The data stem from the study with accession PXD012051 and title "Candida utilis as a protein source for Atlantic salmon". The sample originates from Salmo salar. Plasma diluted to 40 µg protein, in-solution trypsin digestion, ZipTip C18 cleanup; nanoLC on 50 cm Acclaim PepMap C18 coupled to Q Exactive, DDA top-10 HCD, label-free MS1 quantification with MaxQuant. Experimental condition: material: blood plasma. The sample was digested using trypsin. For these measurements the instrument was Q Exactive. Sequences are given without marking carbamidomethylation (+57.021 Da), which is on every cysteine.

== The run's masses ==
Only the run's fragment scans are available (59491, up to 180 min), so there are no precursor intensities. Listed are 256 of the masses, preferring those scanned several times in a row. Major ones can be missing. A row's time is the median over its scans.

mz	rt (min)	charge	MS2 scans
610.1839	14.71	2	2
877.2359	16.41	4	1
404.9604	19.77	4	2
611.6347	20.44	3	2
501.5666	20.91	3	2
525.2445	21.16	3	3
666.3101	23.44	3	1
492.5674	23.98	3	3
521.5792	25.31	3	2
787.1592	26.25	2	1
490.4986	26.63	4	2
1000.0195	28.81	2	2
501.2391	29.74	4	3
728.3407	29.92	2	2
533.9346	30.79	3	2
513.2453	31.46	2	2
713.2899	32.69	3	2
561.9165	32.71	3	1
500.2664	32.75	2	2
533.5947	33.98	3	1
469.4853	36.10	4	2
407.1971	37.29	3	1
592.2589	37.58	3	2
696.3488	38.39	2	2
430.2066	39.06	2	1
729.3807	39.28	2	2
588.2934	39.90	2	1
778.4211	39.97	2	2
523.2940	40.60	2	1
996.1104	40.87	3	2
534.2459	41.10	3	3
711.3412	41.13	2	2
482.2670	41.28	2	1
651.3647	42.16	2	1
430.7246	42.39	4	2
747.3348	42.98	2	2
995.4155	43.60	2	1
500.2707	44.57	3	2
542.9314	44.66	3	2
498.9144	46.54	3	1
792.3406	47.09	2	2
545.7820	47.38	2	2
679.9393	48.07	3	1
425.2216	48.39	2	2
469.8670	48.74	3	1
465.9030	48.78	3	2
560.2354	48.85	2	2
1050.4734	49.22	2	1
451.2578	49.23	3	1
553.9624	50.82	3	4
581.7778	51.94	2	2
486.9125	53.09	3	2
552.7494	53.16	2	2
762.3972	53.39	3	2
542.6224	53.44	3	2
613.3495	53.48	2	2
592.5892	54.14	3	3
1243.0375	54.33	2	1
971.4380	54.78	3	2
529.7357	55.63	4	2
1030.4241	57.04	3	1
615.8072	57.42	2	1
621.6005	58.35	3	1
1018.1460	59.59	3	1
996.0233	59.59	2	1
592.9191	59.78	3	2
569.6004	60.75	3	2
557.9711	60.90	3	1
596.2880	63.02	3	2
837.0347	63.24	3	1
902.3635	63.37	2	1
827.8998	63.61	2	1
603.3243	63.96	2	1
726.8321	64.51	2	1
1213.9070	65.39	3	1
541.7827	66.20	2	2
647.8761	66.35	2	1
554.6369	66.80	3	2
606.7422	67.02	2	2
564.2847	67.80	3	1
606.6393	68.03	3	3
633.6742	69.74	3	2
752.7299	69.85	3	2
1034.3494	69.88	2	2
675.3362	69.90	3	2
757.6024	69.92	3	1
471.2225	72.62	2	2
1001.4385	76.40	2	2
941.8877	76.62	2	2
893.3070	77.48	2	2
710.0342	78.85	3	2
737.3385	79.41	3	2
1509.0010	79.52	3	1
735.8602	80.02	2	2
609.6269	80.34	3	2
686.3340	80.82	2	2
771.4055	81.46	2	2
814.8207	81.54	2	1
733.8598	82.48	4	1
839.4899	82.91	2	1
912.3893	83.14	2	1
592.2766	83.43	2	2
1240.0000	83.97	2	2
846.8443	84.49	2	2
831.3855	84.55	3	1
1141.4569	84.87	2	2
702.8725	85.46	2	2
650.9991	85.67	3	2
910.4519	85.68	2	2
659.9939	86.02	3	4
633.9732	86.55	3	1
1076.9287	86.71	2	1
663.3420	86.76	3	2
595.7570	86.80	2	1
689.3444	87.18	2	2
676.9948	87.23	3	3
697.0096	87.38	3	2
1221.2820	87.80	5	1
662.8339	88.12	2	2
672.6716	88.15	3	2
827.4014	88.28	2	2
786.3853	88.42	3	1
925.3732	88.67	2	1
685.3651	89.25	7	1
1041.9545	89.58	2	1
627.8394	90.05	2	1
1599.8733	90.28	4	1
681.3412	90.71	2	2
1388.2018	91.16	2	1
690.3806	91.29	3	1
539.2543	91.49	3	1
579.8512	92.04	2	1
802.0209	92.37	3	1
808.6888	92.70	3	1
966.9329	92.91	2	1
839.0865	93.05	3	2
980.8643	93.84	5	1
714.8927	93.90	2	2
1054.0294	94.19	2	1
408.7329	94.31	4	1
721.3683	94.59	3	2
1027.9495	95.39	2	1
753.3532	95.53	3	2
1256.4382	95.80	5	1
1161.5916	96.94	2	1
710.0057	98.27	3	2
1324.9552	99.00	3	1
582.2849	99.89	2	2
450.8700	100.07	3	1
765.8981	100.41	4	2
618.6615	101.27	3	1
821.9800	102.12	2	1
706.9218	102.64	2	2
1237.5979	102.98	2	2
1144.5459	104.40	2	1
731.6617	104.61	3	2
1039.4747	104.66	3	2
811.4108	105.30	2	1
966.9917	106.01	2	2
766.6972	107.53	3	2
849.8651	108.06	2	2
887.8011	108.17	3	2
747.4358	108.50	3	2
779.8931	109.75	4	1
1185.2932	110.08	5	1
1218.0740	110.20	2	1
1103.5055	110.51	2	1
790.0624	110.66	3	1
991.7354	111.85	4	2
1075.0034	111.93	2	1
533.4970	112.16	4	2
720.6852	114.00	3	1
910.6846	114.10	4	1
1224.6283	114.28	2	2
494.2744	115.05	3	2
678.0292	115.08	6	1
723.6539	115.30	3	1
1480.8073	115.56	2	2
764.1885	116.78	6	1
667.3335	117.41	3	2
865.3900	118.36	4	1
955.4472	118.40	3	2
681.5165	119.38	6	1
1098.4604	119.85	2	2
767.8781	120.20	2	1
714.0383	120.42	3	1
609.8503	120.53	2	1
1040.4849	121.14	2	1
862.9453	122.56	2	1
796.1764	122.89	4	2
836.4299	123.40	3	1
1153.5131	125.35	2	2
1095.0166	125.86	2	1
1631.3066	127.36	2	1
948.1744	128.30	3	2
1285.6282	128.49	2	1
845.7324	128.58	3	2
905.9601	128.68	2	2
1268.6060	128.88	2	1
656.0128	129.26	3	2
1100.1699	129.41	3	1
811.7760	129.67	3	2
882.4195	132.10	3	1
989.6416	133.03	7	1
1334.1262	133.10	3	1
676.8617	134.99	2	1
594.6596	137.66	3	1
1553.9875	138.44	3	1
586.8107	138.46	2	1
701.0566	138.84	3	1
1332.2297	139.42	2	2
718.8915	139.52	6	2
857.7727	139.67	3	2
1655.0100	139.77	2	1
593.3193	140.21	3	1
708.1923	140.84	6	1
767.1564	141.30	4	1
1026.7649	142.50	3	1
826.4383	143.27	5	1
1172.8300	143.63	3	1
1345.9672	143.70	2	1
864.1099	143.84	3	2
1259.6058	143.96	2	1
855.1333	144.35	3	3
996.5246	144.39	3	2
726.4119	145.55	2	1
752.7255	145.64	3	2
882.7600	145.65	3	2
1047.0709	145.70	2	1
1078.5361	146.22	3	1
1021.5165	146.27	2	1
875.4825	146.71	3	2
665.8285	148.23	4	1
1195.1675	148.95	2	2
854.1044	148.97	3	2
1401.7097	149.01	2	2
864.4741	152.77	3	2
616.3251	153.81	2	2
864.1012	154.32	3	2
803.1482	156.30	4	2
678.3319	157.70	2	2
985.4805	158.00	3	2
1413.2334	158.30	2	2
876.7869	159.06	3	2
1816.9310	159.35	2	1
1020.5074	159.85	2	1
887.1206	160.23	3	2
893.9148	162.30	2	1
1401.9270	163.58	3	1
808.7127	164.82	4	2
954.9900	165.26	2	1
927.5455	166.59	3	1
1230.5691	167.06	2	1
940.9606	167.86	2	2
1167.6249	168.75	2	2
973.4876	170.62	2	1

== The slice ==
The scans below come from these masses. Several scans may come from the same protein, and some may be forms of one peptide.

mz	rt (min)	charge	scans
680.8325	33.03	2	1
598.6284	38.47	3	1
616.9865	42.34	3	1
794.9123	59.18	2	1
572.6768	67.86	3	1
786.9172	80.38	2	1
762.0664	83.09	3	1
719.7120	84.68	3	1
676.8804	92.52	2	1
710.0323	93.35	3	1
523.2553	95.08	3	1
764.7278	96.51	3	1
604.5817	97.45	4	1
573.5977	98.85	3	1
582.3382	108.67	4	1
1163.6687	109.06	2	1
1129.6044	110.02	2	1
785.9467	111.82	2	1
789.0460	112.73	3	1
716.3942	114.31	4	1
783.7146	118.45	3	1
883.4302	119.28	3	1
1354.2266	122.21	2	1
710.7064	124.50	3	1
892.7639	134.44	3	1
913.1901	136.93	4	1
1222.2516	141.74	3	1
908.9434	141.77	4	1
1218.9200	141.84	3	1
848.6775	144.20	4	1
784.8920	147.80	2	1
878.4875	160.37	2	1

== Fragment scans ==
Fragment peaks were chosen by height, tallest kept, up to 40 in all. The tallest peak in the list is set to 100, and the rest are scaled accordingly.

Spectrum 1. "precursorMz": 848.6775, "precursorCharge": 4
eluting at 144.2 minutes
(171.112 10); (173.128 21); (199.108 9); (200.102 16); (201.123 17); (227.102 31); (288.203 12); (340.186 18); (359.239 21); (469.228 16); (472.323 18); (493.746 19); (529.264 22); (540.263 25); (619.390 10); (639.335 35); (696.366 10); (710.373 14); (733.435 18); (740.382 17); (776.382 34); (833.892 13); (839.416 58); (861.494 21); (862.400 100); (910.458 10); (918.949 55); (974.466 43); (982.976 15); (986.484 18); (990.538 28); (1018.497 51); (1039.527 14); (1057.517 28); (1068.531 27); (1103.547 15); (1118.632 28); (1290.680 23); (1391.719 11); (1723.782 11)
Peak assignments: 288.20 y2+ +LR, 359.24 y3+ +A, 472.32 y4+ +L, 619.39 y5+ +F, 733.44 y6+ +N, 861.49 y7+ +Q, 990.54 y8+ +E, 1118.63 y9+ +K, 1290.68 y11+ +GD, 1391.72 y12+ +T, 696.37 y12++, 776.38 y13++ +C, 833.89 y14++ +D, 862.40 y15++ +G, 918.95 y16++ +L, 982.98 y17++ +Q, 1018.50 y18++ +A, 1103.55 y20++ +AV, 201.12 b2+ +VT, 740.38 b7+, 1039.53 b10+ +VAE, 974.47 y17-NH3++, 173.13 a2+, 171.11 int. AV, 199.11 int. TP, 200.10 int. AQ, 227.10 int. PE, 340.19 int. PEI, 469.23 int. PEIE, 540.26 int. PEIEA, 639.34 int. PEIEAV
Top hit: VTPEIEAVAEFAVAQLGDCTGDKEQNFLALR
Posterior probability: 99%
From: Apolipoprotein B-100 isoform X1 (apobb.1, A0A1S3M8X5)

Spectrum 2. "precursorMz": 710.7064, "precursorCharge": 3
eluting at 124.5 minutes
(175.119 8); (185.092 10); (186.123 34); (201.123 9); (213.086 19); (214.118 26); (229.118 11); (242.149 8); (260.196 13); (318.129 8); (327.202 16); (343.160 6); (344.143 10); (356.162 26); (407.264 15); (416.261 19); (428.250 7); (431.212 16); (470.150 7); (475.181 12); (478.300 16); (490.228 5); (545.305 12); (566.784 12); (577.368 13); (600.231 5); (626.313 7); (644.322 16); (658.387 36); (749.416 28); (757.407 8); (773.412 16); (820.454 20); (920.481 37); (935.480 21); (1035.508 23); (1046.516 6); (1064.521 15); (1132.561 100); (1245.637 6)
Peak assignments: 175.12 y1+ +R, 416.26 y4+ +AGI, 545.31 y5+ +E, 658.39 y6+ +L, 773.41 y7+ +D, 920.48 y8+ +F, 1035.51 y9+ +D, 1132.56 y10+ +P, 566.78 y10++, 1245.64 y11+ +I, 214.12 b2+ +NV, 327.20 b3+ +I, 428.25 b4+ +T, 644.32 b6+ +TD, 757.41 b7+ +I, 626.31 b6-H2O+, 186.12 a2+, 185.09 int. PD-CO, 201.12 int. DI-CO, 213.09 int. PD, 229.12 int. DI, 242.15 int. IQ, 318.13 int. TTD, 431.21 int. ITTD, 475.18 int. PDFD
Top hit: NVITTDIQIPDFDLEAGIR
Posterior probability: 99%
From: Apolipoprotein B-100 isoform X1 (apobb.1, A0A1S3M8X5)

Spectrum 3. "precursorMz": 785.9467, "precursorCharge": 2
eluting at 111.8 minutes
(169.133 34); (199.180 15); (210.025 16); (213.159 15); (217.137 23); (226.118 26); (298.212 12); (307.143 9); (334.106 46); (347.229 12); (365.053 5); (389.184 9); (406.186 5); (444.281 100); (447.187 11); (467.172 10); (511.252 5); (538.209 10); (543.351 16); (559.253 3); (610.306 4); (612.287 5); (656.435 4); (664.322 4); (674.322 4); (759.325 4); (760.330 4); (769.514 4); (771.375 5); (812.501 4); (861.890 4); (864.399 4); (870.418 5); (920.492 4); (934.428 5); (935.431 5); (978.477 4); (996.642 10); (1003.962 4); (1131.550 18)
Peak assignments: 347.23 y3+ +SIK, 444.28 y4+ +P, 543.35 y5+ +V, 656.44 y6+ +L, 769.51 y7+ +L, 996.64 y9+ +VQ, 334.11 b3+ +DAM[+15.9949], 447.19 b4+ +L, 674.32 b6+ +QV, 511.25 b5-CH4SO+, 213.16 int. LV, 389.18 int. M[+15.9949]LQ
Top hit: DAM[+15.9949]LQVQLLVPSIK
Posterior probability: 99%
From: Apolipoprotein B-100 isoform X1 (apobb.1, A0A1S3M8X5)

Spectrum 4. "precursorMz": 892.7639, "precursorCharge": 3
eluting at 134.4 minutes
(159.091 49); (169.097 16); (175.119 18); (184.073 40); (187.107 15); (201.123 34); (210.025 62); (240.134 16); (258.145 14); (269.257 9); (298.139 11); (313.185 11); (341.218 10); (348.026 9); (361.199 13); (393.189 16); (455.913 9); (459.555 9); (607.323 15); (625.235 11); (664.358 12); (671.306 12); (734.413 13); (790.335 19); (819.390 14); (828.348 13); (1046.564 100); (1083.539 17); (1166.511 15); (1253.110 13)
Peak assignments: 175.12 y1+ +R, 734.41 y6+, 1046.56 y10+, 393.19 b4+, 607.32 b6+ +IT, 819.39 b8+ +PD, 1166.51 b11+ +MSE
Top hit: [+27.9949]-GGLHITPDMSEVSFMPSAGIEFVAR
Posterior probability: 35%
From: Apolipoprotein B-100 isoform X1 (apobb.1, A0A1S3M8X5), if the peptide is right

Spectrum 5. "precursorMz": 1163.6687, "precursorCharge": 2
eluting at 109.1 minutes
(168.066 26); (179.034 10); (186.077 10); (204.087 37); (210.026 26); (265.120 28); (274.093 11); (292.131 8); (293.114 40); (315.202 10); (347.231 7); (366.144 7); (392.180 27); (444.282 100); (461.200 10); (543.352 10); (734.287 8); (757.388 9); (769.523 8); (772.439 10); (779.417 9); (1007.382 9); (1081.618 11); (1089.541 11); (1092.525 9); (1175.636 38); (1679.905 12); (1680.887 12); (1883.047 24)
Compared with scan 3, the neutral mass is about 755.44 Da heavier. The peaks in common include that scan's y3+, y4+, y5+ and y7+. Shifted by that mass: scan 3's b3+ to 1089.54 (b10+ here).
Peak assignments: 347.23 y3+ +SIK, 444.28 y4+ +P, 543.35 y5+ +V, 769.52 y7+ +LL, 772.44 b7+, 1089.54 b10+ +DAM, 779.42 b14++, 1883.05 b17+ +LLV, 1081.62 b20-H2O++
Top hit: AKIEAMKDAMLQVQLLVPSIK
Posterior probability: 90%
From: Apolipoprotein B-100 isoform X1 (apobb.1, A0A1S3M8X5)

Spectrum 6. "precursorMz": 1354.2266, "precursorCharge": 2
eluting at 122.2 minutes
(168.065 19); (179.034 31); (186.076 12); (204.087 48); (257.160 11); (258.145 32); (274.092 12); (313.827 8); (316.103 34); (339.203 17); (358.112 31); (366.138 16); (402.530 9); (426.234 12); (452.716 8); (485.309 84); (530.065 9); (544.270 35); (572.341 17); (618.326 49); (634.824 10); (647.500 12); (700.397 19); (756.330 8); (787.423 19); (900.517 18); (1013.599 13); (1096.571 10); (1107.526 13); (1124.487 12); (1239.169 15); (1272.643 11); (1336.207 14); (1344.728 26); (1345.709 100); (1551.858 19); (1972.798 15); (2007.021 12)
Peak assignments: 485.31 y4+, 572.34 y5+ +S, 700.40 y7+ +GA, 787.42 y8+ +S, 900.52 y9+ +L, 1013.60 y10+ +I, 1239.17 y23++, 426.23 b4+, 2007.02 b18+, 257.16 y2-H2O+, 258.15 y2-NH3+, 1344.73 p-H2O++, 339.20 int. PLQ
Top hit: QTPVPEEGREVLMQVILSGASPLQK with an M+1 precursor
Posterior probability: 45%
Runners-up: QTPVPEEGREVLMQVLLSGASPLQK with an M+1 precursor, probability 45%
From: Apolipoprotein B-100 isoform X1 (apobb.1, A0A1S3M8X5)

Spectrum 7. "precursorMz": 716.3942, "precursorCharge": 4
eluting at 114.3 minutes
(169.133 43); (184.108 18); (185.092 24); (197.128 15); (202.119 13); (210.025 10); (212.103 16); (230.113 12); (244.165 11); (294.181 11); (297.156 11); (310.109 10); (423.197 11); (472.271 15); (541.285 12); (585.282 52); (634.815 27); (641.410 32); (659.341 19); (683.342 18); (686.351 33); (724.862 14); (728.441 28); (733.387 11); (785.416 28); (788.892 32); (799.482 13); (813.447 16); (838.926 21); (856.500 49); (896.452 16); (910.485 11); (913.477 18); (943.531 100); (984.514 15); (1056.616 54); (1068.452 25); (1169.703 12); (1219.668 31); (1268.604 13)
Peak assignments: 641.41 y5+, 728.44 y6+ +S, 799.48 y7+ +A, 856.50 y8+ +G, 943.53 y9+ +S, 472.27 y9++, 1056.62 y10+ +L, 1169.70 y11+ +I, 230.11 b2+ +QT, 212.10 b2-H2O+, 659.34 b12-H2O++, 724.86 b13-H2O++, 788.89 b14-H2O++, 838.93 b15-NH3++, 202.12 a2+, 169.13 int. PV-CO, 185.09 int. SP, 197.13 int. PV, 294.18 int. PVP
Top hit: QTPVPEEGREVLMQVILSGASPLQKR
Posterior probability: 45%
Runners-up: QTPVPEEGREVLMQVLLSGASPLQKR, probability 45%
From: Apolipoprotein B-100 isoform X1 (apobb.1, A0A1S3M8X5)

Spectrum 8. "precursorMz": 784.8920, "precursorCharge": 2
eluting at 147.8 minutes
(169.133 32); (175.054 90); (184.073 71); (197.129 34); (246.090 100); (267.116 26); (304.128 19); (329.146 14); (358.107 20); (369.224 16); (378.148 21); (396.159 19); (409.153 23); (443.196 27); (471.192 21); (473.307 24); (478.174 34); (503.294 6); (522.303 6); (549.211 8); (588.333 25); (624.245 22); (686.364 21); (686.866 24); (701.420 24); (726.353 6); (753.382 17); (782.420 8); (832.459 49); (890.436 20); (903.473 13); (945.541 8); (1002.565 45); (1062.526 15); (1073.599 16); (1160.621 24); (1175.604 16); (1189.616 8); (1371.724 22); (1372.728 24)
Peak assignments: 473.31 y4+, 588.33 y5+ +D, 701.42 y6+ +I, 832.46 y7+ +M, 945.54 y8+ +L, 1002.57 y9+ +G, 1073.60 y10+ +A, 1160.62 y11+ +S, 175.05 b1+ +[+43.0058]-M, 246.09 b2+ +A, 409.15 b3+ +Y, 624.25 b6+ +SAG, 478.17 b4-H2O+, 549.21 b5-H2O+, 329.15 int. DNV
Top hit: [+43.0058]-MAYSAGLMIDNVLK
Posterior probability: 90%
From: Apolipoprotein B-100 isoform X1 (apobb.1, A0A1S3M8X5)

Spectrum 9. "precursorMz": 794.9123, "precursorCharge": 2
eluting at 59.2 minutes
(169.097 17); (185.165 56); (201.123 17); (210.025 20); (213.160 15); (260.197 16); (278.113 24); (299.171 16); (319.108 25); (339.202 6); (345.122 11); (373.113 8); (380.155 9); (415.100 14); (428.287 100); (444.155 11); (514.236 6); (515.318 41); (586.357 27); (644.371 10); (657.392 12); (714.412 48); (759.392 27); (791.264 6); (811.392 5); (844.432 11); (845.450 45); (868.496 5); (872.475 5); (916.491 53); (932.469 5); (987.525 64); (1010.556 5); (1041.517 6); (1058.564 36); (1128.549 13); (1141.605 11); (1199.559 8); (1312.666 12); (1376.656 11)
Peak assignments: 260.20 y2+ +LK, 428.29 y4+ +PA, 515.32 y5+ +S, 586.36 y6+ +A, 657.39 y7+ +A, 714.41 y8+ +G, 845.45 y9+ +M, 916.49 y10+ +A, 987.53 y11+ +A, 1058.56 y12+ +A, 1376.66 y15+ +GNM[+15.9949], 213.16 b2+ +VI, 1141.61 y13-CH4SO+, 1312.67 y15-CH4SO+, 514.24 b5-NH3+, 185.17 a2+, 169.10 int. PA, 319.11 int. GNM[+15.9949]
Top hit: VIGNM[+15.9949]AAAMGAASPALK
Posterior probability: 99%
From: Apolipoprotein B-100 isoform X1 (apobb.1, A0A1S3M8X5)

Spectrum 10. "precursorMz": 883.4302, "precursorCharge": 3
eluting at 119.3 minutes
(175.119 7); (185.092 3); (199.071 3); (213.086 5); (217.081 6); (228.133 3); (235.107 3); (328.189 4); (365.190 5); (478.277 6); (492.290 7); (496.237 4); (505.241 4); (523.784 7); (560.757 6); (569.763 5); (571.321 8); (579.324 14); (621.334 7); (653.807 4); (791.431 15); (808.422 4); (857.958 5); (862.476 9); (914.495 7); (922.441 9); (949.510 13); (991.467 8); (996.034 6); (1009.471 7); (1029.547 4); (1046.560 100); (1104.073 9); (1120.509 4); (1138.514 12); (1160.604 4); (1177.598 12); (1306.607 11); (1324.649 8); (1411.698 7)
Peak assignments: 175.12 y1+ +R, 492.29 y4+ +FVA, 621.33 y5+ +E, 791.43 y7+ +GI, 862.48 y8+ +A, 949.51 y9+ +S, 1046.56 y10+ +P, 523.78 y10++, 1177.60 y11+ +M, 1411.70 y13+ +SF, 228.13 b3+ +GGL, 365.19 b4+ +H, 478.28 b5+ +I, 579.32 b6+ +T, 922.44 b9+ +PDM, 1009.47 b10+ +S, 505.24 b10++, 1138.51 b11+ +E, 569.76 b11++, 991.47 b10-H2O+, 496.24 b10-H2O++, 1120.51 b11-H2O+, 560.76 b11-H2O++, 1306.61 b13-H2O+, 653.81 b13-H2O++, 1324.65 p++, 185.09 int. PS, 199.07 int. SE-H2O, 213.09 int. PD, 217.08 int. SE, 235.11 int. SF
Top hit: GGLHITPDMSEVSFMPSAGIEFVAR
Posterior probability: 99%
From: Apolipoprotein B-100 isoform X1 (apobb.1, A0A1S3M8X5)

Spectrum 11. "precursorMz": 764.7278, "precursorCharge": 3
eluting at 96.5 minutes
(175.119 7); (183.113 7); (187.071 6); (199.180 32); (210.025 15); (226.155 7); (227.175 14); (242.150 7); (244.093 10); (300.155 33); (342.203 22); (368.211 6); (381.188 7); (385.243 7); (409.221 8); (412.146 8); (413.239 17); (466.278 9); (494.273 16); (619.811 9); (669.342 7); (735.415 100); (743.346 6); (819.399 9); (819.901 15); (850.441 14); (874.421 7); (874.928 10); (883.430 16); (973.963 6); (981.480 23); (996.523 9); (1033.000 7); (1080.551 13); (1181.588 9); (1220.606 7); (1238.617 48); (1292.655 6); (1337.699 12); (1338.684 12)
Peak assignments: 175.12 y1+ +R, 409.22 y3+ +FS, 735.42 y6+ +PTK, 368.21 y6++, 850.44 y7+ +D, 981.48 y8+ +M, 1080.55 y9+ +V, 1181.59 y10+ +T, 1238.62 y11+ +G, 619.81 y11++, 1337.70 y12+ +V, 669.34 y12++, 819.40 y15++ +GNE, 883.43 y16++ +Q, 1033.00 y19++ +DAL, 227.18 b2+ +IL, 342.20 b3+ +D, 413.24 b4+ +A, 1220.61 y11-H2O+, 874.42 y16-H2O++, 199.18 a2+, 385.24 a4+, 187.07 int. DA, 242.15 int. LQ, 244.09 int. NE, 300.16 int. LDA, 819.90 y15++ iso1, 874.93 y16-H2O++ iso1
Top hit: ILDALQGNEVGTVMDPTKFSR with an M+1 precursor
Posterior probability: 99%
From: Apolipoprotein B-100 isoform X1 (apobb.1, A0A1S3M8X5)

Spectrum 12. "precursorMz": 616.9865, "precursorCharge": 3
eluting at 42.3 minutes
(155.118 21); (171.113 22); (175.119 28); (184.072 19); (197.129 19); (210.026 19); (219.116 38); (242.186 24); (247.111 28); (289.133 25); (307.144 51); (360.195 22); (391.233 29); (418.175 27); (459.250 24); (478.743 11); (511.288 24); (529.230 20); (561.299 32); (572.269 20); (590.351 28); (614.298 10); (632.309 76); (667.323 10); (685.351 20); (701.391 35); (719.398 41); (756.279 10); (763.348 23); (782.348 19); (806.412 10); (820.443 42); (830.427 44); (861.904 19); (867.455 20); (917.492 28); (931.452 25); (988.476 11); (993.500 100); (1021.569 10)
Peak assignments: 590.35 y6+, 719.40 y7+ +E, 820.44 y8+ +T, 917.49 y9+ +P, 459.25 y9++, 247.11 b2+ +M[+15.9949]V, 360.20 b3+ +L, 931.45 b9+, 867.46 b9-CH4SO+, 219.12 a2+
Top hit: M[+15.9949]VLKAEGADPTEATATVK with an M+1 precursor
Posterior probability: 90%
From: Apolipoprotein B-100 isoform X1 (apobb.1, A0A1S3M8X5)

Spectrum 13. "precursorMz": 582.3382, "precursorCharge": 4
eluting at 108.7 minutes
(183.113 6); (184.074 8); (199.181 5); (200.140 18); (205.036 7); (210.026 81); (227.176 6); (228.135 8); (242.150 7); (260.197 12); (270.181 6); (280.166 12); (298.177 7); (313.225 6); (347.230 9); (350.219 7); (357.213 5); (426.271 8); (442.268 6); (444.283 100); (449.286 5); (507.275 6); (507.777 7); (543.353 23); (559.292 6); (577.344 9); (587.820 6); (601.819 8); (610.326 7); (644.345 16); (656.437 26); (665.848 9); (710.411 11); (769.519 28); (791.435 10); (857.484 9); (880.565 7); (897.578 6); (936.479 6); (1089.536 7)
Same neutral mass as scan 5, in a different charge state and at about the same time. Recurring here: scan 5's b10+, y3+, y4+, y5+ and y7+.
Peak assignments: 260.20 y2+ +IK, 347.23 y3+ +S, 444.28 y4+ +P, 543.35 y5+ +V, 656.44 y6+ +L, 769.52 y7+ +L, 897.58 y8+ +Q, 200.14 b2+ +AK, 313.23 b3+ +I, 442.27 b4+ +E, 644.35 b6+ +AM, 1089.54 b10+, 601.82 b11++ +L, 665.85 b12++ +Q, 426.27 y4-H2O+, 183.11 b2-NH3+, 199.18 int. LL-CO, 227.18 int. LL, 228.14 int. QV, 242.15 int. LQ, 280.17 int. PSI-H2O, 298.18 int. PSI
Top hit: AKIEAMKDAMLQVQLLVPSIK
Posterior probability: 99%
From: Apolipoprotein B-100 isoform X1 (apobb.1, A0A1S3M8X5)

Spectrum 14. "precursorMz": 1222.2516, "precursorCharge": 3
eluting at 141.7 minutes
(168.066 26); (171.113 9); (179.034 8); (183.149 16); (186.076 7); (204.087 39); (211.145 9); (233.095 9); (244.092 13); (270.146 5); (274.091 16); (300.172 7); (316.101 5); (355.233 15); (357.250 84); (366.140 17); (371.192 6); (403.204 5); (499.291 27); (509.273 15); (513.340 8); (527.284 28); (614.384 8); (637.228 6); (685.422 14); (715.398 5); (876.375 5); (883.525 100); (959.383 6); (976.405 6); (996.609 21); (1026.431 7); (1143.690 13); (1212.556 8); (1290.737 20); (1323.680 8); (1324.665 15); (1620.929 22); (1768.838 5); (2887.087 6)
Peak assignments: 357.25 y3+ +PLK, 513.34 y5+ +GV, 614.38 y6+ +T, 685.42 y7+ +A, 883.53 y9+ +PT, 996.61 y10+ +L, 1290.74 y12+ +FF, 171.11 b2+ +GL, 403.20 b4+ +MT, 976.41 b9+, 959.38 b9-NH3+, 183.15 int. LP-CO, 211.15 int. LP, 233.10 int. MT, 244.09 int. NE, 270.15 int. PTA, 371.19 int. PTAT, 527.28 int. PTATGV
Top hit: GLMTNTDNEVFAH[+15.9949]YIFM[+15.9949]DNEFFLPTATGVPLK
Posterior probability: 50%
Runners-up: GLM[+15.9949]TNTDNEVFAHYIFM[+15.9949]DNEFFLPTATGVPLK, probability 35%
From: Apolipoprotein B-100 isoform X1 (apobb.1, A0A1S3M8X5)

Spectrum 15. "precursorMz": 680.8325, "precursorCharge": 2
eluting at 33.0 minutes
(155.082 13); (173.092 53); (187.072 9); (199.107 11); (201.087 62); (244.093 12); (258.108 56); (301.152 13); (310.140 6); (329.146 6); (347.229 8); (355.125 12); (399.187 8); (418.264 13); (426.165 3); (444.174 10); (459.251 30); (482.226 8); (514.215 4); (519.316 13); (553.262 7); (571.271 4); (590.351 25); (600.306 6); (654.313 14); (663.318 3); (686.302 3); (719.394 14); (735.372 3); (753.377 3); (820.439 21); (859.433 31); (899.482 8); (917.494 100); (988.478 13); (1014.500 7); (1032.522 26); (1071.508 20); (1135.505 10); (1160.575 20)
Peak assignments: 347.23 y3+ +TVK, 418.26 y4+ +A, 519.32 y5+ +T, 590.35 y6+ +A, 719.39 y7+ +E, 820.44 y8+ +T, 917.49 y9+ +P, 459.25 y9++, 1032.52 y10+ +D, 1160.58 y12+ +GA, 201.09 b2+ +AE, 258.11 b3+ +G, 329.15 b4+ +A, 444.17 b5+ +D, 899.48 y9-H2O+, 426.17 b5-H2O+, 173.09 a2+, 301.15 a4+, 187.07 int. EG, 199.11 int. PT, 244.09 int. GAD, 399.19 int. PTEA, 571.27 int. PTEATA
Top hit: AEGADPTEATATVK
Posterior probability: 99%
From: Apolipoprotein B-100 isoform X1 (apobb.1, A0A1S3M8X5)

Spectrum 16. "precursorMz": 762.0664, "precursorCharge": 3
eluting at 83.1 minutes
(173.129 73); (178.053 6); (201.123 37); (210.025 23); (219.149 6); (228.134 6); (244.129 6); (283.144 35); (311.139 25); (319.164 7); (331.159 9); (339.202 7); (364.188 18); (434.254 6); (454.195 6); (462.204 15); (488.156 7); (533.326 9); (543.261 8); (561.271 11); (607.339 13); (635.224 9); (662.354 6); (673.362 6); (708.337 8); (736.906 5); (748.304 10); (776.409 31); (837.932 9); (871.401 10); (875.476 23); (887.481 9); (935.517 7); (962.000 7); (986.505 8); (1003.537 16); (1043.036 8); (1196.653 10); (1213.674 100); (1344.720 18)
Peak assignments: 434.25 y3+ +MKR, 533.33 y4+ +V, 776.41 y6+ +NE, 875.48 y7+ +V, 1003.54 y8+ +Q, 1213.67 y10+ +PL, 607.34 y10++, 1344.72 y11+ +M, 736.91 y12++ +K, 837.93 y14++ +SD, 887.48 y15++ +V, 201.12 b2+ +TV, 364.19 b3+ +Y, 986.51 y8-NH3+, 1196.65 y10-NH3+, 173.13 a2+, 228.13 int. QV, 244.13 int. DK, 283.14 int. YF-CO, 311.14 int. YF, 331.16 int. SDK, 339.20 int. PLQ, 462.20 int. SDKM
Top hit: TVYFVSDKMPLQVNEVMKR
Posterior probability: 99%
From: Apolipoprotein B-100 isoform X1 (apobb.1, A0A1S3M8X5)

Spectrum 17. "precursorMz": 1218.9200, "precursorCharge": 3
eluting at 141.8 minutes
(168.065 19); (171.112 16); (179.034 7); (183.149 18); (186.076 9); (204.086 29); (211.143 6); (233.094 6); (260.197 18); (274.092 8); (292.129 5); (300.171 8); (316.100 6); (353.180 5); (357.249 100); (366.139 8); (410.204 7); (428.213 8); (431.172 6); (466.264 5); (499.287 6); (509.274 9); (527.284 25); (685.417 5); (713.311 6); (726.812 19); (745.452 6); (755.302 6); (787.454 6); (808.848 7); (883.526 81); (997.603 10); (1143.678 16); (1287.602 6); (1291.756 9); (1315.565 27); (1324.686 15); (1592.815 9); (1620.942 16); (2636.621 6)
Peak assignments: 260.20 y2+ +LK, 357.25 y3+ +P, 685.42 y7+, 883.53 y9+ +PT, 1143.68 y11+ +FL, 171.11 b2+ +GL, 755.30 b7+, 1315.57 b12+, 726.81 b13++ +H, 183.15 int. LP-CO, 211.14 int. LP, 233.09 int. MT, 428.21 int. PTATG, 527.28 int. PTATGV
Top hit: GLMTNTDNEVFAHYIFMDNEFFLPTATGVPLK + a sodium ion in place of a proton (+21.982 Da) (site open)
Posterior probability: 40%
From: Apolipoprotein B-100 isoform X1 (apobb.1, A0A1S3M8X5), if the peptide is right

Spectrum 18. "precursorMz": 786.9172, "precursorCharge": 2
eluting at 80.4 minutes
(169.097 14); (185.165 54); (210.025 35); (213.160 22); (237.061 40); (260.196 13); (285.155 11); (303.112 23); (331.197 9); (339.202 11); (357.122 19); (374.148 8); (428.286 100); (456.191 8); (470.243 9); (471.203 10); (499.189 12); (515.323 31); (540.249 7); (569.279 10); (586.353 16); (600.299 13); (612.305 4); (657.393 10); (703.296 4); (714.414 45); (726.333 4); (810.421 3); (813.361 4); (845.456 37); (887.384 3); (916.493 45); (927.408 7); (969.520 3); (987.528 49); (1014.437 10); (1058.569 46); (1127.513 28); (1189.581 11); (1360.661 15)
Against scan 9, this peptide measures about 15.99 Da lighter. Recurring here: that scan's y5+, y6+, y7+, y8+, y9+, y10+, y11+ and y12+. Moved by the same mass: scan 9's y15+ to 1360.66.
Peak assignments: 260.20 y2+ +LK, 428.29 y4+ +PA, 515.32 y5+ +S, 586.35 y6+ +A, 657.39 y7+ +A, 714.41 y8+ +G, 845.46 y9+ +M, 916.49 y10+ +A, 987.53 y11+ +A, 1058.57 y12+ +A, 1360.66 y15+ +GNM, 213.16 b2+ +VI, 969.52 y11-H2O+, 569.28 b6-NH3+, 185.17 a2+, 169.10 int. PA, 285.16 int. IGN, 303.11 int. GNM, 374.15 int. GNMA
Top hit: VIGNMAAAMGAASPALK
Posterior probability: 99%
From: Apolipoprotein B-100 isoform X1 (apobb.1, A0A1S3M8X5)

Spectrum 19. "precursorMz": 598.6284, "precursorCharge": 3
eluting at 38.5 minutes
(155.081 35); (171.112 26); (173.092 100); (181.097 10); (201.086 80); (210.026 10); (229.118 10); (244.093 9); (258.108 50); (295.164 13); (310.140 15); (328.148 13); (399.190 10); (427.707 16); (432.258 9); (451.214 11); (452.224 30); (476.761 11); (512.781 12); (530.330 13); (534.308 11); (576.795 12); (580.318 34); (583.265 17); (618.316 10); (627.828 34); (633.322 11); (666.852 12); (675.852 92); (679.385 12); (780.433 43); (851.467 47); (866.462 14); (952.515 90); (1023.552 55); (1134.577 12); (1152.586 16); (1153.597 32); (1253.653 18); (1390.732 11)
Relative to scan 15, this peptide measures about 433.21 Da heavier. Shared peaks include that scan's b2+ and b3+. Moved by the same mass: scan 15's y3+ to 780.43 (y6+ here), y4+ to 851.47 (y7+ here), y5+ to 952.52 (y8+ here), y6+ to 1023.55 (y9+ here), y7+ to 1152.59 (y10+ here).
Peak assignments: 452.22 y3+ +YNR, 580.32 y4+ +K, 679.39 y5+ +V, 780.43 y6+ +T, 851.47 y7+ +A, 952.52 y8+ +T, 476.76 y8++, 1023.55 y9+ +A, 1152.59 y10+ +E, 576.80 y10++, 1253.65 y11+ +T, 675.85 y12++ +P, 201.09 b2+ +AE, 258.11 b3+ +G, 1134.58 y10-H2O+, 618.32 y11-H2O++, 666.85 y12-H2O++, 173.09 a2+, 244.09 int. GAD, 310.14 int. PTE-H2O, 328.15 int. PTE
Top hit: AEGADPTEATATVKYNR
Posterior probability: 99%
From: Apolipoprotein B-100 isoform X1 (apobb.1, A0A1S3M8X5)

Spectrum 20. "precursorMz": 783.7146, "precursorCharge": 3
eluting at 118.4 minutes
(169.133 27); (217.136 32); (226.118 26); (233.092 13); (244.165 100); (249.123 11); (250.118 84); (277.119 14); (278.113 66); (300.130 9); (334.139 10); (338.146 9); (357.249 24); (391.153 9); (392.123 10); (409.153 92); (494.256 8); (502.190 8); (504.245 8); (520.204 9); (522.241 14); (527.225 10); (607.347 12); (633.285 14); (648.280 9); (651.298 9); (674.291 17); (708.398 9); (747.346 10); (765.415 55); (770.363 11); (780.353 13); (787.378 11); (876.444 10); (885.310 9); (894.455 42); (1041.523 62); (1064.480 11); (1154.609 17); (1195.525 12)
Peak assignments: 244.17 y2+ +PK, 357.25 y3+ +L, 607.35 y5+ +SY, 708.40 y6+ +T, 765.42 y7+ +G, 894.46 y8+ +E, 1041.52 y9+ +F, 1154.61 y10+ +L, 278.11 b2+ +NY, 409.15 b3+ +M, 522.24 b4+ +I, 1064.48 b10+, 1195.53 b11+ +M, 876.44 y8-H2O+, 392.12 b3-NH3+, 648.28 b6-H2O+, 747.35 b7-H2O+, 250.12 a2+, 249.12 int. FE-CO, 277.12 int. FE, 300.13 int. QGN, 334.14 int. FEG
Top hit: NYMIGSVQGNMLFEGTSYLPK
Posterior probability: 99%
From: Apolipoprotein B-100 isoform X1 (apobb.1, A0A1S3M8X5)

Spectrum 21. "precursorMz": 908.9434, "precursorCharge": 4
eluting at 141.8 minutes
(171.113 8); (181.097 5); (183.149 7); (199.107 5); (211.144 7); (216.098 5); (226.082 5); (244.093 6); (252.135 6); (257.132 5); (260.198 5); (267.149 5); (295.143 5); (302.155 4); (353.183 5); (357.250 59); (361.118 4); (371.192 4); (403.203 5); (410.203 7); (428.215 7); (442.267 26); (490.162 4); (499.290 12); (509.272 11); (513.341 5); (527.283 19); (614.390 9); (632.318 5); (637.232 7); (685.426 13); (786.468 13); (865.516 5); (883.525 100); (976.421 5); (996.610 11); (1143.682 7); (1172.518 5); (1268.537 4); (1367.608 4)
Peak assignments: 260.20 y2+ +LK, 357.25 y3+ +P, 513.34 y5+ +GV, 614.39 y6+ +T, 685.43 y7+ +A, 786.47 y8+ +T, 883.53 y9+ +P, 442.27 y9++, 996.61 y10+ +L, 1143.68 y11+ +F, 171.11 b2+ +GL, 302.16 b3+ +M, 403.20 b4+ +T, 865.52 y9-H2O+, 181.10 int. PT-H2O, 183.15 int. LP-CO, 199.11 int. PT, 211.14 int. LP, 216.10 int. TN, 226.08 int. NE-H2O, 244.09 int. NE, 267.15 int. FF-CO, 295.14 int. FF, 361.12 int. MDN, 371.19 int. PTAT, 428.22 int. PTATG, 490.16 int. MDNE, 527.28 int. PTATGV
Top hit: GLMTNTDNEVFAHYIFMDNEFFLPTATGVPLK
Posterior probability: 90%
From: Apolipoprotein B-100 isoform X1 (apobb.1, A0A1S3M8X5)

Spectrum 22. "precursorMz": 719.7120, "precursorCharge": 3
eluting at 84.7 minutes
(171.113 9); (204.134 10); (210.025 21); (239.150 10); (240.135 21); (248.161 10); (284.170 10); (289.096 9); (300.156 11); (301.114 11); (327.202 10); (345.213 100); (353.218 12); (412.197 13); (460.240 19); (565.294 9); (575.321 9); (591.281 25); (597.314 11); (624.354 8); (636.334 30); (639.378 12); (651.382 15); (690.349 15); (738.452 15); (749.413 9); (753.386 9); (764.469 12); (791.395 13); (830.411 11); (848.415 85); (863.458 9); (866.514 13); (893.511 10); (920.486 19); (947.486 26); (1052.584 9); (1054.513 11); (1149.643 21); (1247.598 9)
Peak assignments: 248.16 y2+ +TK, 345.21 y3+ +P, 460.24 y4+ +D, 591.28 y5+ +M, 690.35 y6+ +V, 791.40 y7+ +T, 848.42 y8+ +G, 947.49 y9+ +V, 1247.60 y12+ +GNE, 327.20 y3-H2O+, 830.41 y8-H2O+, 239.15 b2-H2O+, 240.14 b2-NH3+, 353.22 b3-NH3+, 651.38 b6-H2O+, 764.47 b7-H2O+, 893.51 b8-NH3+, 597.31 b11-NH3++, 300.16 int. LDA, 301.11 int. GNE
Top hit: QKILDALQGNEVGTVMDPTK
Posterior probability: 90%
From: Apolipoprotein B-100 isoform X1 (apobb.1, A0A1S3M8X5)

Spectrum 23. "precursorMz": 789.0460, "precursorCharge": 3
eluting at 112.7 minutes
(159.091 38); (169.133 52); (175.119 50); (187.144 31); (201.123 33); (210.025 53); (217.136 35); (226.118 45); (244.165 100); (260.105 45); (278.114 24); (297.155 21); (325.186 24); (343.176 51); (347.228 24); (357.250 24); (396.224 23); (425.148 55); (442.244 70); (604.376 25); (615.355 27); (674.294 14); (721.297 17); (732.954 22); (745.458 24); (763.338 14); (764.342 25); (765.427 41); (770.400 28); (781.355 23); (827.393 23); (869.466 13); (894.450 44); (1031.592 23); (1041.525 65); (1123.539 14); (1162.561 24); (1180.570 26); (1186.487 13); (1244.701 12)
Relative to scan 20, this peptide measures about 15.99 Da heavier. Shared peaks include that scan's b2+, y2+, y3+, y8+ and y9+. Shifted by that mass: scan 20's b3+ to 425.15.
Peak assignments: 244.17 y2+ +PK, 357.25 y3+ +L, 894.45 y8+, 1041.53 y9+ +F, 278.11 b2+ +NY, 425.15 b3+ +M[+15.9949], 781.36 b7+, 260.11 b2-H2O+, 763.34 b7-H2O+
Top hit: NYM[+15.9949]IGSVQGNMLFEGTSYLPK
Posterior probability: 90%
From: Apolipoprotein B-100 isoform X1 (apobb.1, A0A1S3M8X5)

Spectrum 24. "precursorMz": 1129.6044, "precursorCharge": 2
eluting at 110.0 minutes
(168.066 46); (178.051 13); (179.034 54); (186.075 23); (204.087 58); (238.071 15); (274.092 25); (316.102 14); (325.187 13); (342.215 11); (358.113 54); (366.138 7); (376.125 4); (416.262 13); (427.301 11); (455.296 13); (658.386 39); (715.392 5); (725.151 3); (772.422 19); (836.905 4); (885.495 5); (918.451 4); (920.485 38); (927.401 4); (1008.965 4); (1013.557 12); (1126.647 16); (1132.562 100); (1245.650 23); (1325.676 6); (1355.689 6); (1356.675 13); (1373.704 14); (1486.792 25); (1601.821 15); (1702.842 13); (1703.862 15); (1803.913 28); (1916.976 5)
Against scan 2, the neutral mass is about 128.10 Da heavier. Shared peaks include scan 2's y4+, y6+, y8+, y10+ and y11+. Shifted by that mass: that scan's b2+ to 342.22 (b3+ here), b3+ to 455.30 (b4+ here), b6+ to 772.42 (b7+ here), b7+ to 885.50 (b8+ here).
Peak assignments: 416.26 y4+, 658.39 y6+ +LE, 920.49 y8+ +FD, 1132.56 y10+ +PD, 1245.65 y11+ +I, 1373.70 y12+ +Q, 1486.79 y13+ +I, 1601.82 y14+ +D, 1803.91 y16+ +TT, 1916.98 y17+ +I, 342.22 b3+ +KNV, 455.30 b4+ +I, 772.42 b7+ +TTD, 885.50 b8+ +I, 1013.56 b9+ +Q, 1126.65 b10+ +I, 1355.69 y12-H2O+, 1356.68 y12-NH3+, 325.19 b3-NH3+, 427.30 a4+
Top hit: KNVITTDIQIPDFDLEAGIR
Posterior probability: 99%
From: Apolipoprotein B-100 isoform X1 (apobb.1, A0A1S3M8X5)

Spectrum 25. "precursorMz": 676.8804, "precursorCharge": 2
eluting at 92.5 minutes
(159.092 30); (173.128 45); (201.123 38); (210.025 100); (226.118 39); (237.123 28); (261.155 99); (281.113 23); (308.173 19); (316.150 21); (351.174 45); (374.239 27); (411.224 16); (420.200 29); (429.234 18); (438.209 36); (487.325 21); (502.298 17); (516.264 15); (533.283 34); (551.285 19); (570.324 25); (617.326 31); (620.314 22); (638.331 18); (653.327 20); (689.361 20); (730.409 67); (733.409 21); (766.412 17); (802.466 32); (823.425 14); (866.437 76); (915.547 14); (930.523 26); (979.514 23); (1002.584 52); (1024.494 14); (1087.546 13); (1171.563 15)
Peak assignments: 261.16 y2+ +NK, 374.24 y3+ +I, 487.33 y4+ +L, 802.47 y7+ +SID, 915.55 y8+ +I, 1002.58 y9+ +S, 570.32 y10++ +H, 351.17 b3+ +[+43.0058]-GIH, 438.21 b4+ +S, 551.29 b5+ +I, 638.33 b6+ +S, 866.44 b8+ +ID, 979.51 b9+ +L, 420.20 b4-H2O+, 533.28 b5-H2O+, 620.31 b6-H2O+, 733.41 b7-H2O+, 173.13 int. SI-CO, 201.12 int. SI, 316.15 int. SID, 429.23 int. ISID
Top hit: [+43.0058]-GIHSISIDLINK
Posterior probability: 85%
From: Apolipoprotein B-100 isoform X1 (apobb.1, A0A1S3M8X5)

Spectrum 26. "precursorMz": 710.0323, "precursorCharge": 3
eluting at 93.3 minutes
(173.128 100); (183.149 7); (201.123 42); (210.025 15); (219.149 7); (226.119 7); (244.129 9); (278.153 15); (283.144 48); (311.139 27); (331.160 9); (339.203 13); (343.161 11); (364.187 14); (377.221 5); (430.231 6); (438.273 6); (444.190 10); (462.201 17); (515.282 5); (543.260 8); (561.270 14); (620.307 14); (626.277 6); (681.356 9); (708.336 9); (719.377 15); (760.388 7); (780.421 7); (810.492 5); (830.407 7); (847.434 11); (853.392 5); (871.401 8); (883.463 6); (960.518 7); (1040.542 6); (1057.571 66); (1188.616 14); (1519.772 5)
Against scan 16, the neutral mass is about 156.10 Da lighter. Recurring here: that scan's b2+ and b3+. Shifted by that mass: scan 16's y3+ to 278.15 (y2+ here), y4+ to 377.22 (y3+ here), y6+ to 620.31 (y5+ here), y7+ to 719.38 (y6+ here), y8+ to 847.43 (y7+ here).
Peak assignments: 278.15 y2+ +MK, 377.22 y3+ +V, 620.31 y5+ +NE, 719.38 y6+ +V, 847.43 y7+ +Q, 960.52 y8+ +L, 1057.57 y9+ +P, 1188.62 y10+ +M, 201.12 b2+ +TV, 364.19 b3+ +Y, 830.41 y7-NH3+, 1040.54 y9-NH3+, 173.13 a2+, 244.13 int. DK, 283.14 int. YF-CO, 311.14 int. YF, 331.16 int. SDK, 339.20 int. PLQ, 343.16 int. VNE, 430.23 int. VSDK, 438.27 int. PLQV, 462.20 int. SDKM, 681.36 int. PLQVNE
Top hit: TVYFVSDKMPLQVNEVMK
Posterior probability: 99%
From: Apolipoprotein B-100 isoform X1 (apobb.1, A0A1S3M8X5)

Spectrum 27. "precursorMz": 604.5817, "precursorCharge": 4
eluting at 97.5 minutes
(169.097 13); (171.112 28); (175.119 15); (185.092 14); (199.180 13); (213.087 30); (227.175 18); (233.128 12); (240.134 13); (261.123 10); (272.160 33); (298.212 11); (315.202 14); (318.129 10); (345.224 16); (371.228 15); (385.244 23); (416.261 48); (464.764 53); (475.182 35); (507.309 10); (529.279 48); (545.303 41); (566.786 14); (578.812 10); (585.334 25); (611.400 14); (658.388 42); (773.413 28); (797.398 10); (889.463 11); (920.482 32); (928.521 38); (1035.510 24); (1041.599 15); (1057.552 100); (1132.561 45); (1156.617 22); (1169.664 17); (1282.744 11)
Peak assignments: 175.12 y1+ +R, 345.22 y3+ +GI, 416.26 y4+ +A, 545.30 y5+ +E, 658.39 y6+ +L, 773.41 y7+ +D, 920.48 y8+ +F, 1035.51 y9+ +D, 1132.56 y10+ +P, 566.79 y10++, 611.40 b5+, 928.52 b8+ +TTD, 464.76 b8++, 1041.60 b9+ +I, 1169.66 b10+ +Q, 585.33 b10++, 1282.74 b11+ +I, 171.11 int. GI, 185.09 int. PD-CO, 213.09 int. PD, 318.13 int. TTD, 475.18 int. PDFD
Top hit: RKNVITTDIQIPDFDLEAGIR with an M+1 precursor
Posterior probability: 99%
From: Apolipoprotein B-100 isoform X1 (apobb.1, A0A1S3M8X5)

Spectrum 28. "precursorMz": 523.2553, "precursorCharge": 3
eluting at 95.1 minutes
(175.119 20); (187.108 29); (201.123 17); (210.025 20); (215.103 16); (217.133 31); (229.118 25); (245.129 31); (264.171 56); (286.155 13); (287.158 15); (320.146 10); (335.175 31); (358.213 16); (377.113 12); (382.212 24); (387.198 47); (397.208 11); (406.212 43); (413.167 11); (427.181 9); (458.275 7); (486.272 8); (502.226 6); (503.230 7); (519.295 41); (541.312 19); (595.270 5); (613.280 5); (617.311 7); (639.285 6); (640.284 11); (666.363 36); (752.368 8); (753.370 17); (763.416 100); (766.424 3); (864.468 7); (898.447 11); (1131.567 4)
Peak assignments: 335.18 y3+ +GMK, 406.21 y4+ +A, 519.30 y5+ +L, 666.36 y6+ +F, 763.42 y7+ +P, 382.21 y7++, 864.47 y8+ +T, 229.12 b2+ +ID, 397.21 b4-H2O+, 201.12 a2+, 187.11 int. VS, 215.10 int. DV, 217.13 int. PF-CO, 245.13 int. PF, 358.21 int. PFL, 377.11 int. SEC, 486.27 int. PFLAG, 617.31 int. PFLAGM
Top hit: IDVSECTPFLAGMK
Posterior probability: 99%
From: Apolipoprotein B-100 isoform X1 (apobb.1, A0A1S3M8X5)

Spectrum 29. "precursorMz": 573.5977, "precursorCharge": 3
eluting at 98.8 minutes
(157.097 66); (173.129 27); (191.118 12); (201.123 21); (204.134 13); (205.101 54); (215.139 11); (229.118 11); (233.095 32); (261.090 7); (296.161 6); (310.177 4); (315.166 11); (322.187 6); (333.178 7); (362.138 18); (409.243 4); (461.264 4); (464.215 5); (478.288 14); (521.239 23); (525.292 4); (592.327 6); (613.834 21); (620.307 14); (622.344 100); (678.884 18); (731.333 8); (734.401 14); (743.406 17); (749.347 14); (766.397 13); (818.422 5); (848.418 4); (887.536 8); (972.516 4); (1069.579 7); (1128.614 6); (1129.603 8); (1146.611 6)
Peak assignments: 204.13 y2+ +GK, 333.18 y3+ +E, 464.22 y4+ +M, 521.24 y5+ +G, 620.31 y6+ +V, 749.35 y7+ +E, 848.42 y8+ +V, 315.17 y3-H2O+, 731.33 y7-H2O+, 191.12 a2+
Top hit: AFGYSVDMVEVGMEGK
Posterior probability: 90%
From: Apolipoprotein B-100 isoform X1 (apobb.1, A0A1S3M8X5)

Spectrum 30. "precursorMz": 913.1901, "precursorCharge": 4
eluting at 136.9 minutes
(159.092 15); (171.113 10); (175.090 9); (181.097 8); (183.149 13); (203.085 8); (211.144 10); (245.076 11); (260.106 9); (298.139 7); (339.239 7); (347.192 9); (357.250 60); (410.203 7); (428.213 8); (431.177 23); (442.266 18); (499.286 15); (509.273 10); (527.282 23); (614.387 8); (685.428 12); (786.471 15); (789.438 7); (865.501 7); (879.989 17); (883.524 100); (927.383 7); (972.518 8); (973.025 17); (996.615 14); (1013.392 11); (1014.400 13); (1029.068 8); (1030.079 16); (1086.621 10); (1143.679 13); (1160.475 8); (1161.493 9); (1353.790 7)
Peak assignments: 357.25 y3+ +PLK, 614.39 y6+ +TGV, 685.43 y7+ +A, 786.47 y8+ +T, 883.52 y9+ +P, 442.27 y9++, 996.62 y10+ +L, 1143.68 y11+ +F, 171.11 b2+ +GL, 339.24 y3-H2O+, 183.15 int. LP-CO, 211.14 int. LP, 428.21 int. PTATG, 527.28 int. PTATGV
Top hit: GLMTNTDNEVFAHYIFM[+15.9949]DNEFFLPTATGVPLK with an M+1 precursor
Posterior probability: 40%
Runners-up: GLM[+15.9949]TNTDNEVFAHYIFMDNEFFLPTATGVPLK with an M+1 precursor, probability 35%
From: Apolipoprotein B-100 isoform X1 (apobb.1, A0A1S3M8X5), if the peptide is right

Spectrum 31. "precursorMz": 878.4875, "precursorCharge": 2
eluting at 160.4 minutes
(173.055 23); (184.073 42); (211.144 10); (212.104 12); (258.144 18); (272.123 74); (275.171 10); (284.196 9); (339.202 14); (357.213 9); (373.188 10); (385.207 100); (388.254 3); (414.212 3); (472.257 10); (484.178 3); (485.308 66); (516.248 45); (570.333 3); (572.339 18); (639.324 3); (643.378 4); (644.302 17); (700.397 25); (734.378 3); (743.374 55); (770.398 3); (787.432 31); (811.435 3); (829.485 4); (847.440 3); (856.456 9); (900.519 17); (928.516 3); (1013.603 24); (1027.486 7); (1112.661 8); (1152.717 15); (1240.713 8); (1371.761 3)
Peak assignments: 275.17 y2+ +QK, 388.25 y3+ +L, 485.31 y4+ +P, 572.34 y5+ +S, 643.38 y6+ +A, 700.40 y7+ +G, 787.43 y8+ +S, 900.52 y9+ +L, 1013.60 y10+ +I, 1112.66 y11+ +V, 1240.71 y12+ +Q, 1371.76 y13+ +M, 173.06 b1+ +[+43.0058]-E, 272.12 b2+ +V, 385.21 b3+ +L, 516.25 b4+ +M, 644.30 b5+ +Q, 743.37 b6+ +V, 856.46 b7+ +I, 258.14 y2-NH3+, 770.40 y8-NH3+, 357.21 a3+, 211.14 int. PL, 339.20 int. PLQ, 373.19 int. LMQ, 472.26 int. VLMQ
Top hit: [+43.0058]-EVLMQVILSGASPLQK
Posterior probability: 45%
Runners-up: [+43.0058]-EVLMQVLLSGASPLQK, probability 45%
From: Apolipoprotein B-100 isoform X1 (apobb.1, A0A1S3M8X5)

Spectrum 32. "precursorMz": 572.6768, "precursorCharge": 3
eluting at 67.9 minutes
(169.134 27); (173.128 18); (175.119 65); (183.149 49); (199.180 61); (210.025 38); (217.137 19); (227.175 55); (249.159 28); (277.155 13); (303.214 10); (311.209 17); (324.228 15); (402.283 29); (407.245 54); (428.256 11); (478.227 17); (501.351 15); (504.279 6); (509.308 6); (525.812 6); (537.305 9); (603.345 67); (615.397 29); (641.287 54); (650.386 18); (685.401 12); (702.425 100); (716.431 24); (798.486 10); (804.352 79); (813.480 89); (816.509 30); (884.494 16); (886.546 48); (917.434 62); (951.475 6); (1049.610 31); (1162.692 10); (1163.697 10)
Peak assignments: 175.12 y1+ +R, 303.21 y2+ +K, 402.28 y3+ +V, 501.35 y4+ +V, 615.40 y5+ +N, 702.43 y6+ +S, 886.55 y8+ +AL, 1049.61 y9+ +Y, 1162.69 y10+ +L, 685.40 y6-NH3+, 798.49 y7-NH3+, 537.31 b5-NH3+, 650.39 b6-NH3+, 884.49 b8-NH3+, 324.23 int. PIL, 1163.70 y10+ iso1
Top hit: QSKPILYALSNVVKR
Posterior probability: 99%
From: Apolipoprotein B-100 isoform X1 (apobb.1, A0A1S3M8X5)

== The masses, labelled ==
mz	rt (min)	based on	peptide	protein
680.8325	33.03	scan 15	AEGADPTEATATVK	apobb.1
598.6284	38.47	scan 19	AEGADPTEATATVKYNR	apobb.1
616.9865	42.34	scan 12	M[+15.9949]VLKAEGADPTEATATVK with an M+1 precursor	apobb.1
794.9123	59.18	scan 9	VIGNM[+15.9949]AAAMGAASPALK	apobb.1
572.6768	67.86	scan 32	QSKPILYALSNVVKR	apobb.1
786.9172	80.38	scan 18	VIGNMAAAMGAASPALK	apobb.1
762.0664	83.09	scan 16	TVYFVSDKMPLQVNEVMKR	apobb.1
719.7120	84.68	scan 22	QKILDALQGNEVGTVMDPTK	apobb.1
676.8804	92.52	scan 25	[+43.0058]-GIHSISIDLINK	apobb.1
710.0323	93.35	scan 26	TVYFVSDKMPLQVNEVMK	apobb.1
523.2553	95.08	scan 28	IDVSECTPFLAGMK	apobb.1
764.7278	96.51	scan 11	ILDALQGNEVGTVMDPTKFSR with an M+1 precursor	apobb.1
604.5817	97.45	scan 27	RKNVITTDIQIPDFDLEAGIR with an M+1 precursor	apobb.1
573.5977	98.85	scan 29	AFGYSVDMVEVGMEGK	apobb.1
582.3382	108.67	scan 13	AKIEAMKDAMLQVQLLVPSIK	apobb.1
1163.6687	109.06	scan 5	AKIEAMKDAMLQVQLLVPSIK	apobb.1
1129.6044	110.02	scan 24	KNVITTDIQIPDFDLEAGIR	apobb.1
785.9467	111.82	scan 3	DAM[+15.9949]LQVQLLVPSIK	apobb.1
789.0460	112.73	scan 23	NYM[+15.9949]IGSVQGNMLFEGTSYLPK	apobb.1
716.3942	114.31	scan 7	QTPVPEEGREVLMQVILSGASPLQKR (I or L uncertain)	apobb.1
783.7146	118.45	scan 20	NYMIGSVQGNMLFEGTSYLPK	apobb.1
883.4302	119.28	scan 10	GGLHITPDMSEVSFMPSAGIEFVAR	apobb.1
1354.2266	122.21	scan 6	QTPVPEEGREVLMQVILSGASPLQK with an M+1 precursor (I or L uncertain)	apobb.1
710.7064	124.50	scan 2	NVITTDIQIPDFDLEAGIR	apobb.1
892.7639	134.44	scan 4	[+27.9949]-GGLHITPDMSEVSFMPSAGIEFVAR (only a guess)	apobb.1, if the peptide is right
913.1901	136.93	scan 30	GLMTNTDNEVFAHYIFM[+15.9949]DNEFFLPTATGVPLK with an M+1 precursor (only a guess)	apobb.1, if the peptide is right
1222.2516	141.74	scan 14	GLMTNTDNEVFAH[+15.9949]YIFM[+15.9949]DNEFFLPTATGVPLK (site uncertain)	apobb.1
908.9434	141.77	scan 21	GLMTNTDNEVFAHYIFMDNEFFLPTATGVPLK	apobb.1
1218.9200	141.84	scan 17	GLMTNTDNEVFAHYIFMDNEFFLPTATGVPLK and a sodium ion in place of a proton (+21.982 Da), position not fixed by the fragments (only a guess)	apobb.1, if the peptide is right
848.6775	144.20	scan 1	VTPEIEAVAEFAVAQLGDCTGDKEQNFLALR	apobb.1
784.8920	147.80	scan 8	[+43.0058]-MAYSAGLMIDNVLK	apobb.1
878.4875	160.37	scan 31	[+43.0058]-EVLMQVILSGASPLQK (I or L uncertain)	apobb.1

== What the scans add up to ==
- Scans 1, 2, 3, 5, 6, 7, 8, 9, 10, 11, 12, 13, 14, 15, 16, 18, 19, 20, 21, 22, 23, 24, 25, 26, 27, 28, 29, 31 and 32: 25 peptides of Apolipoprotein B-100 isoform X1 (apobb.1, A0A1S3M8X5). These scans cover residues 423-437, 445-492, 518-543, 598-641, 651-666, 689-707, 770-783, 792-823, 836-860, 935-948, 1012-1053, 1065-1076 and 1087-1107 of its 3630 residues. Scans 4, 17 and 30 may belong here too.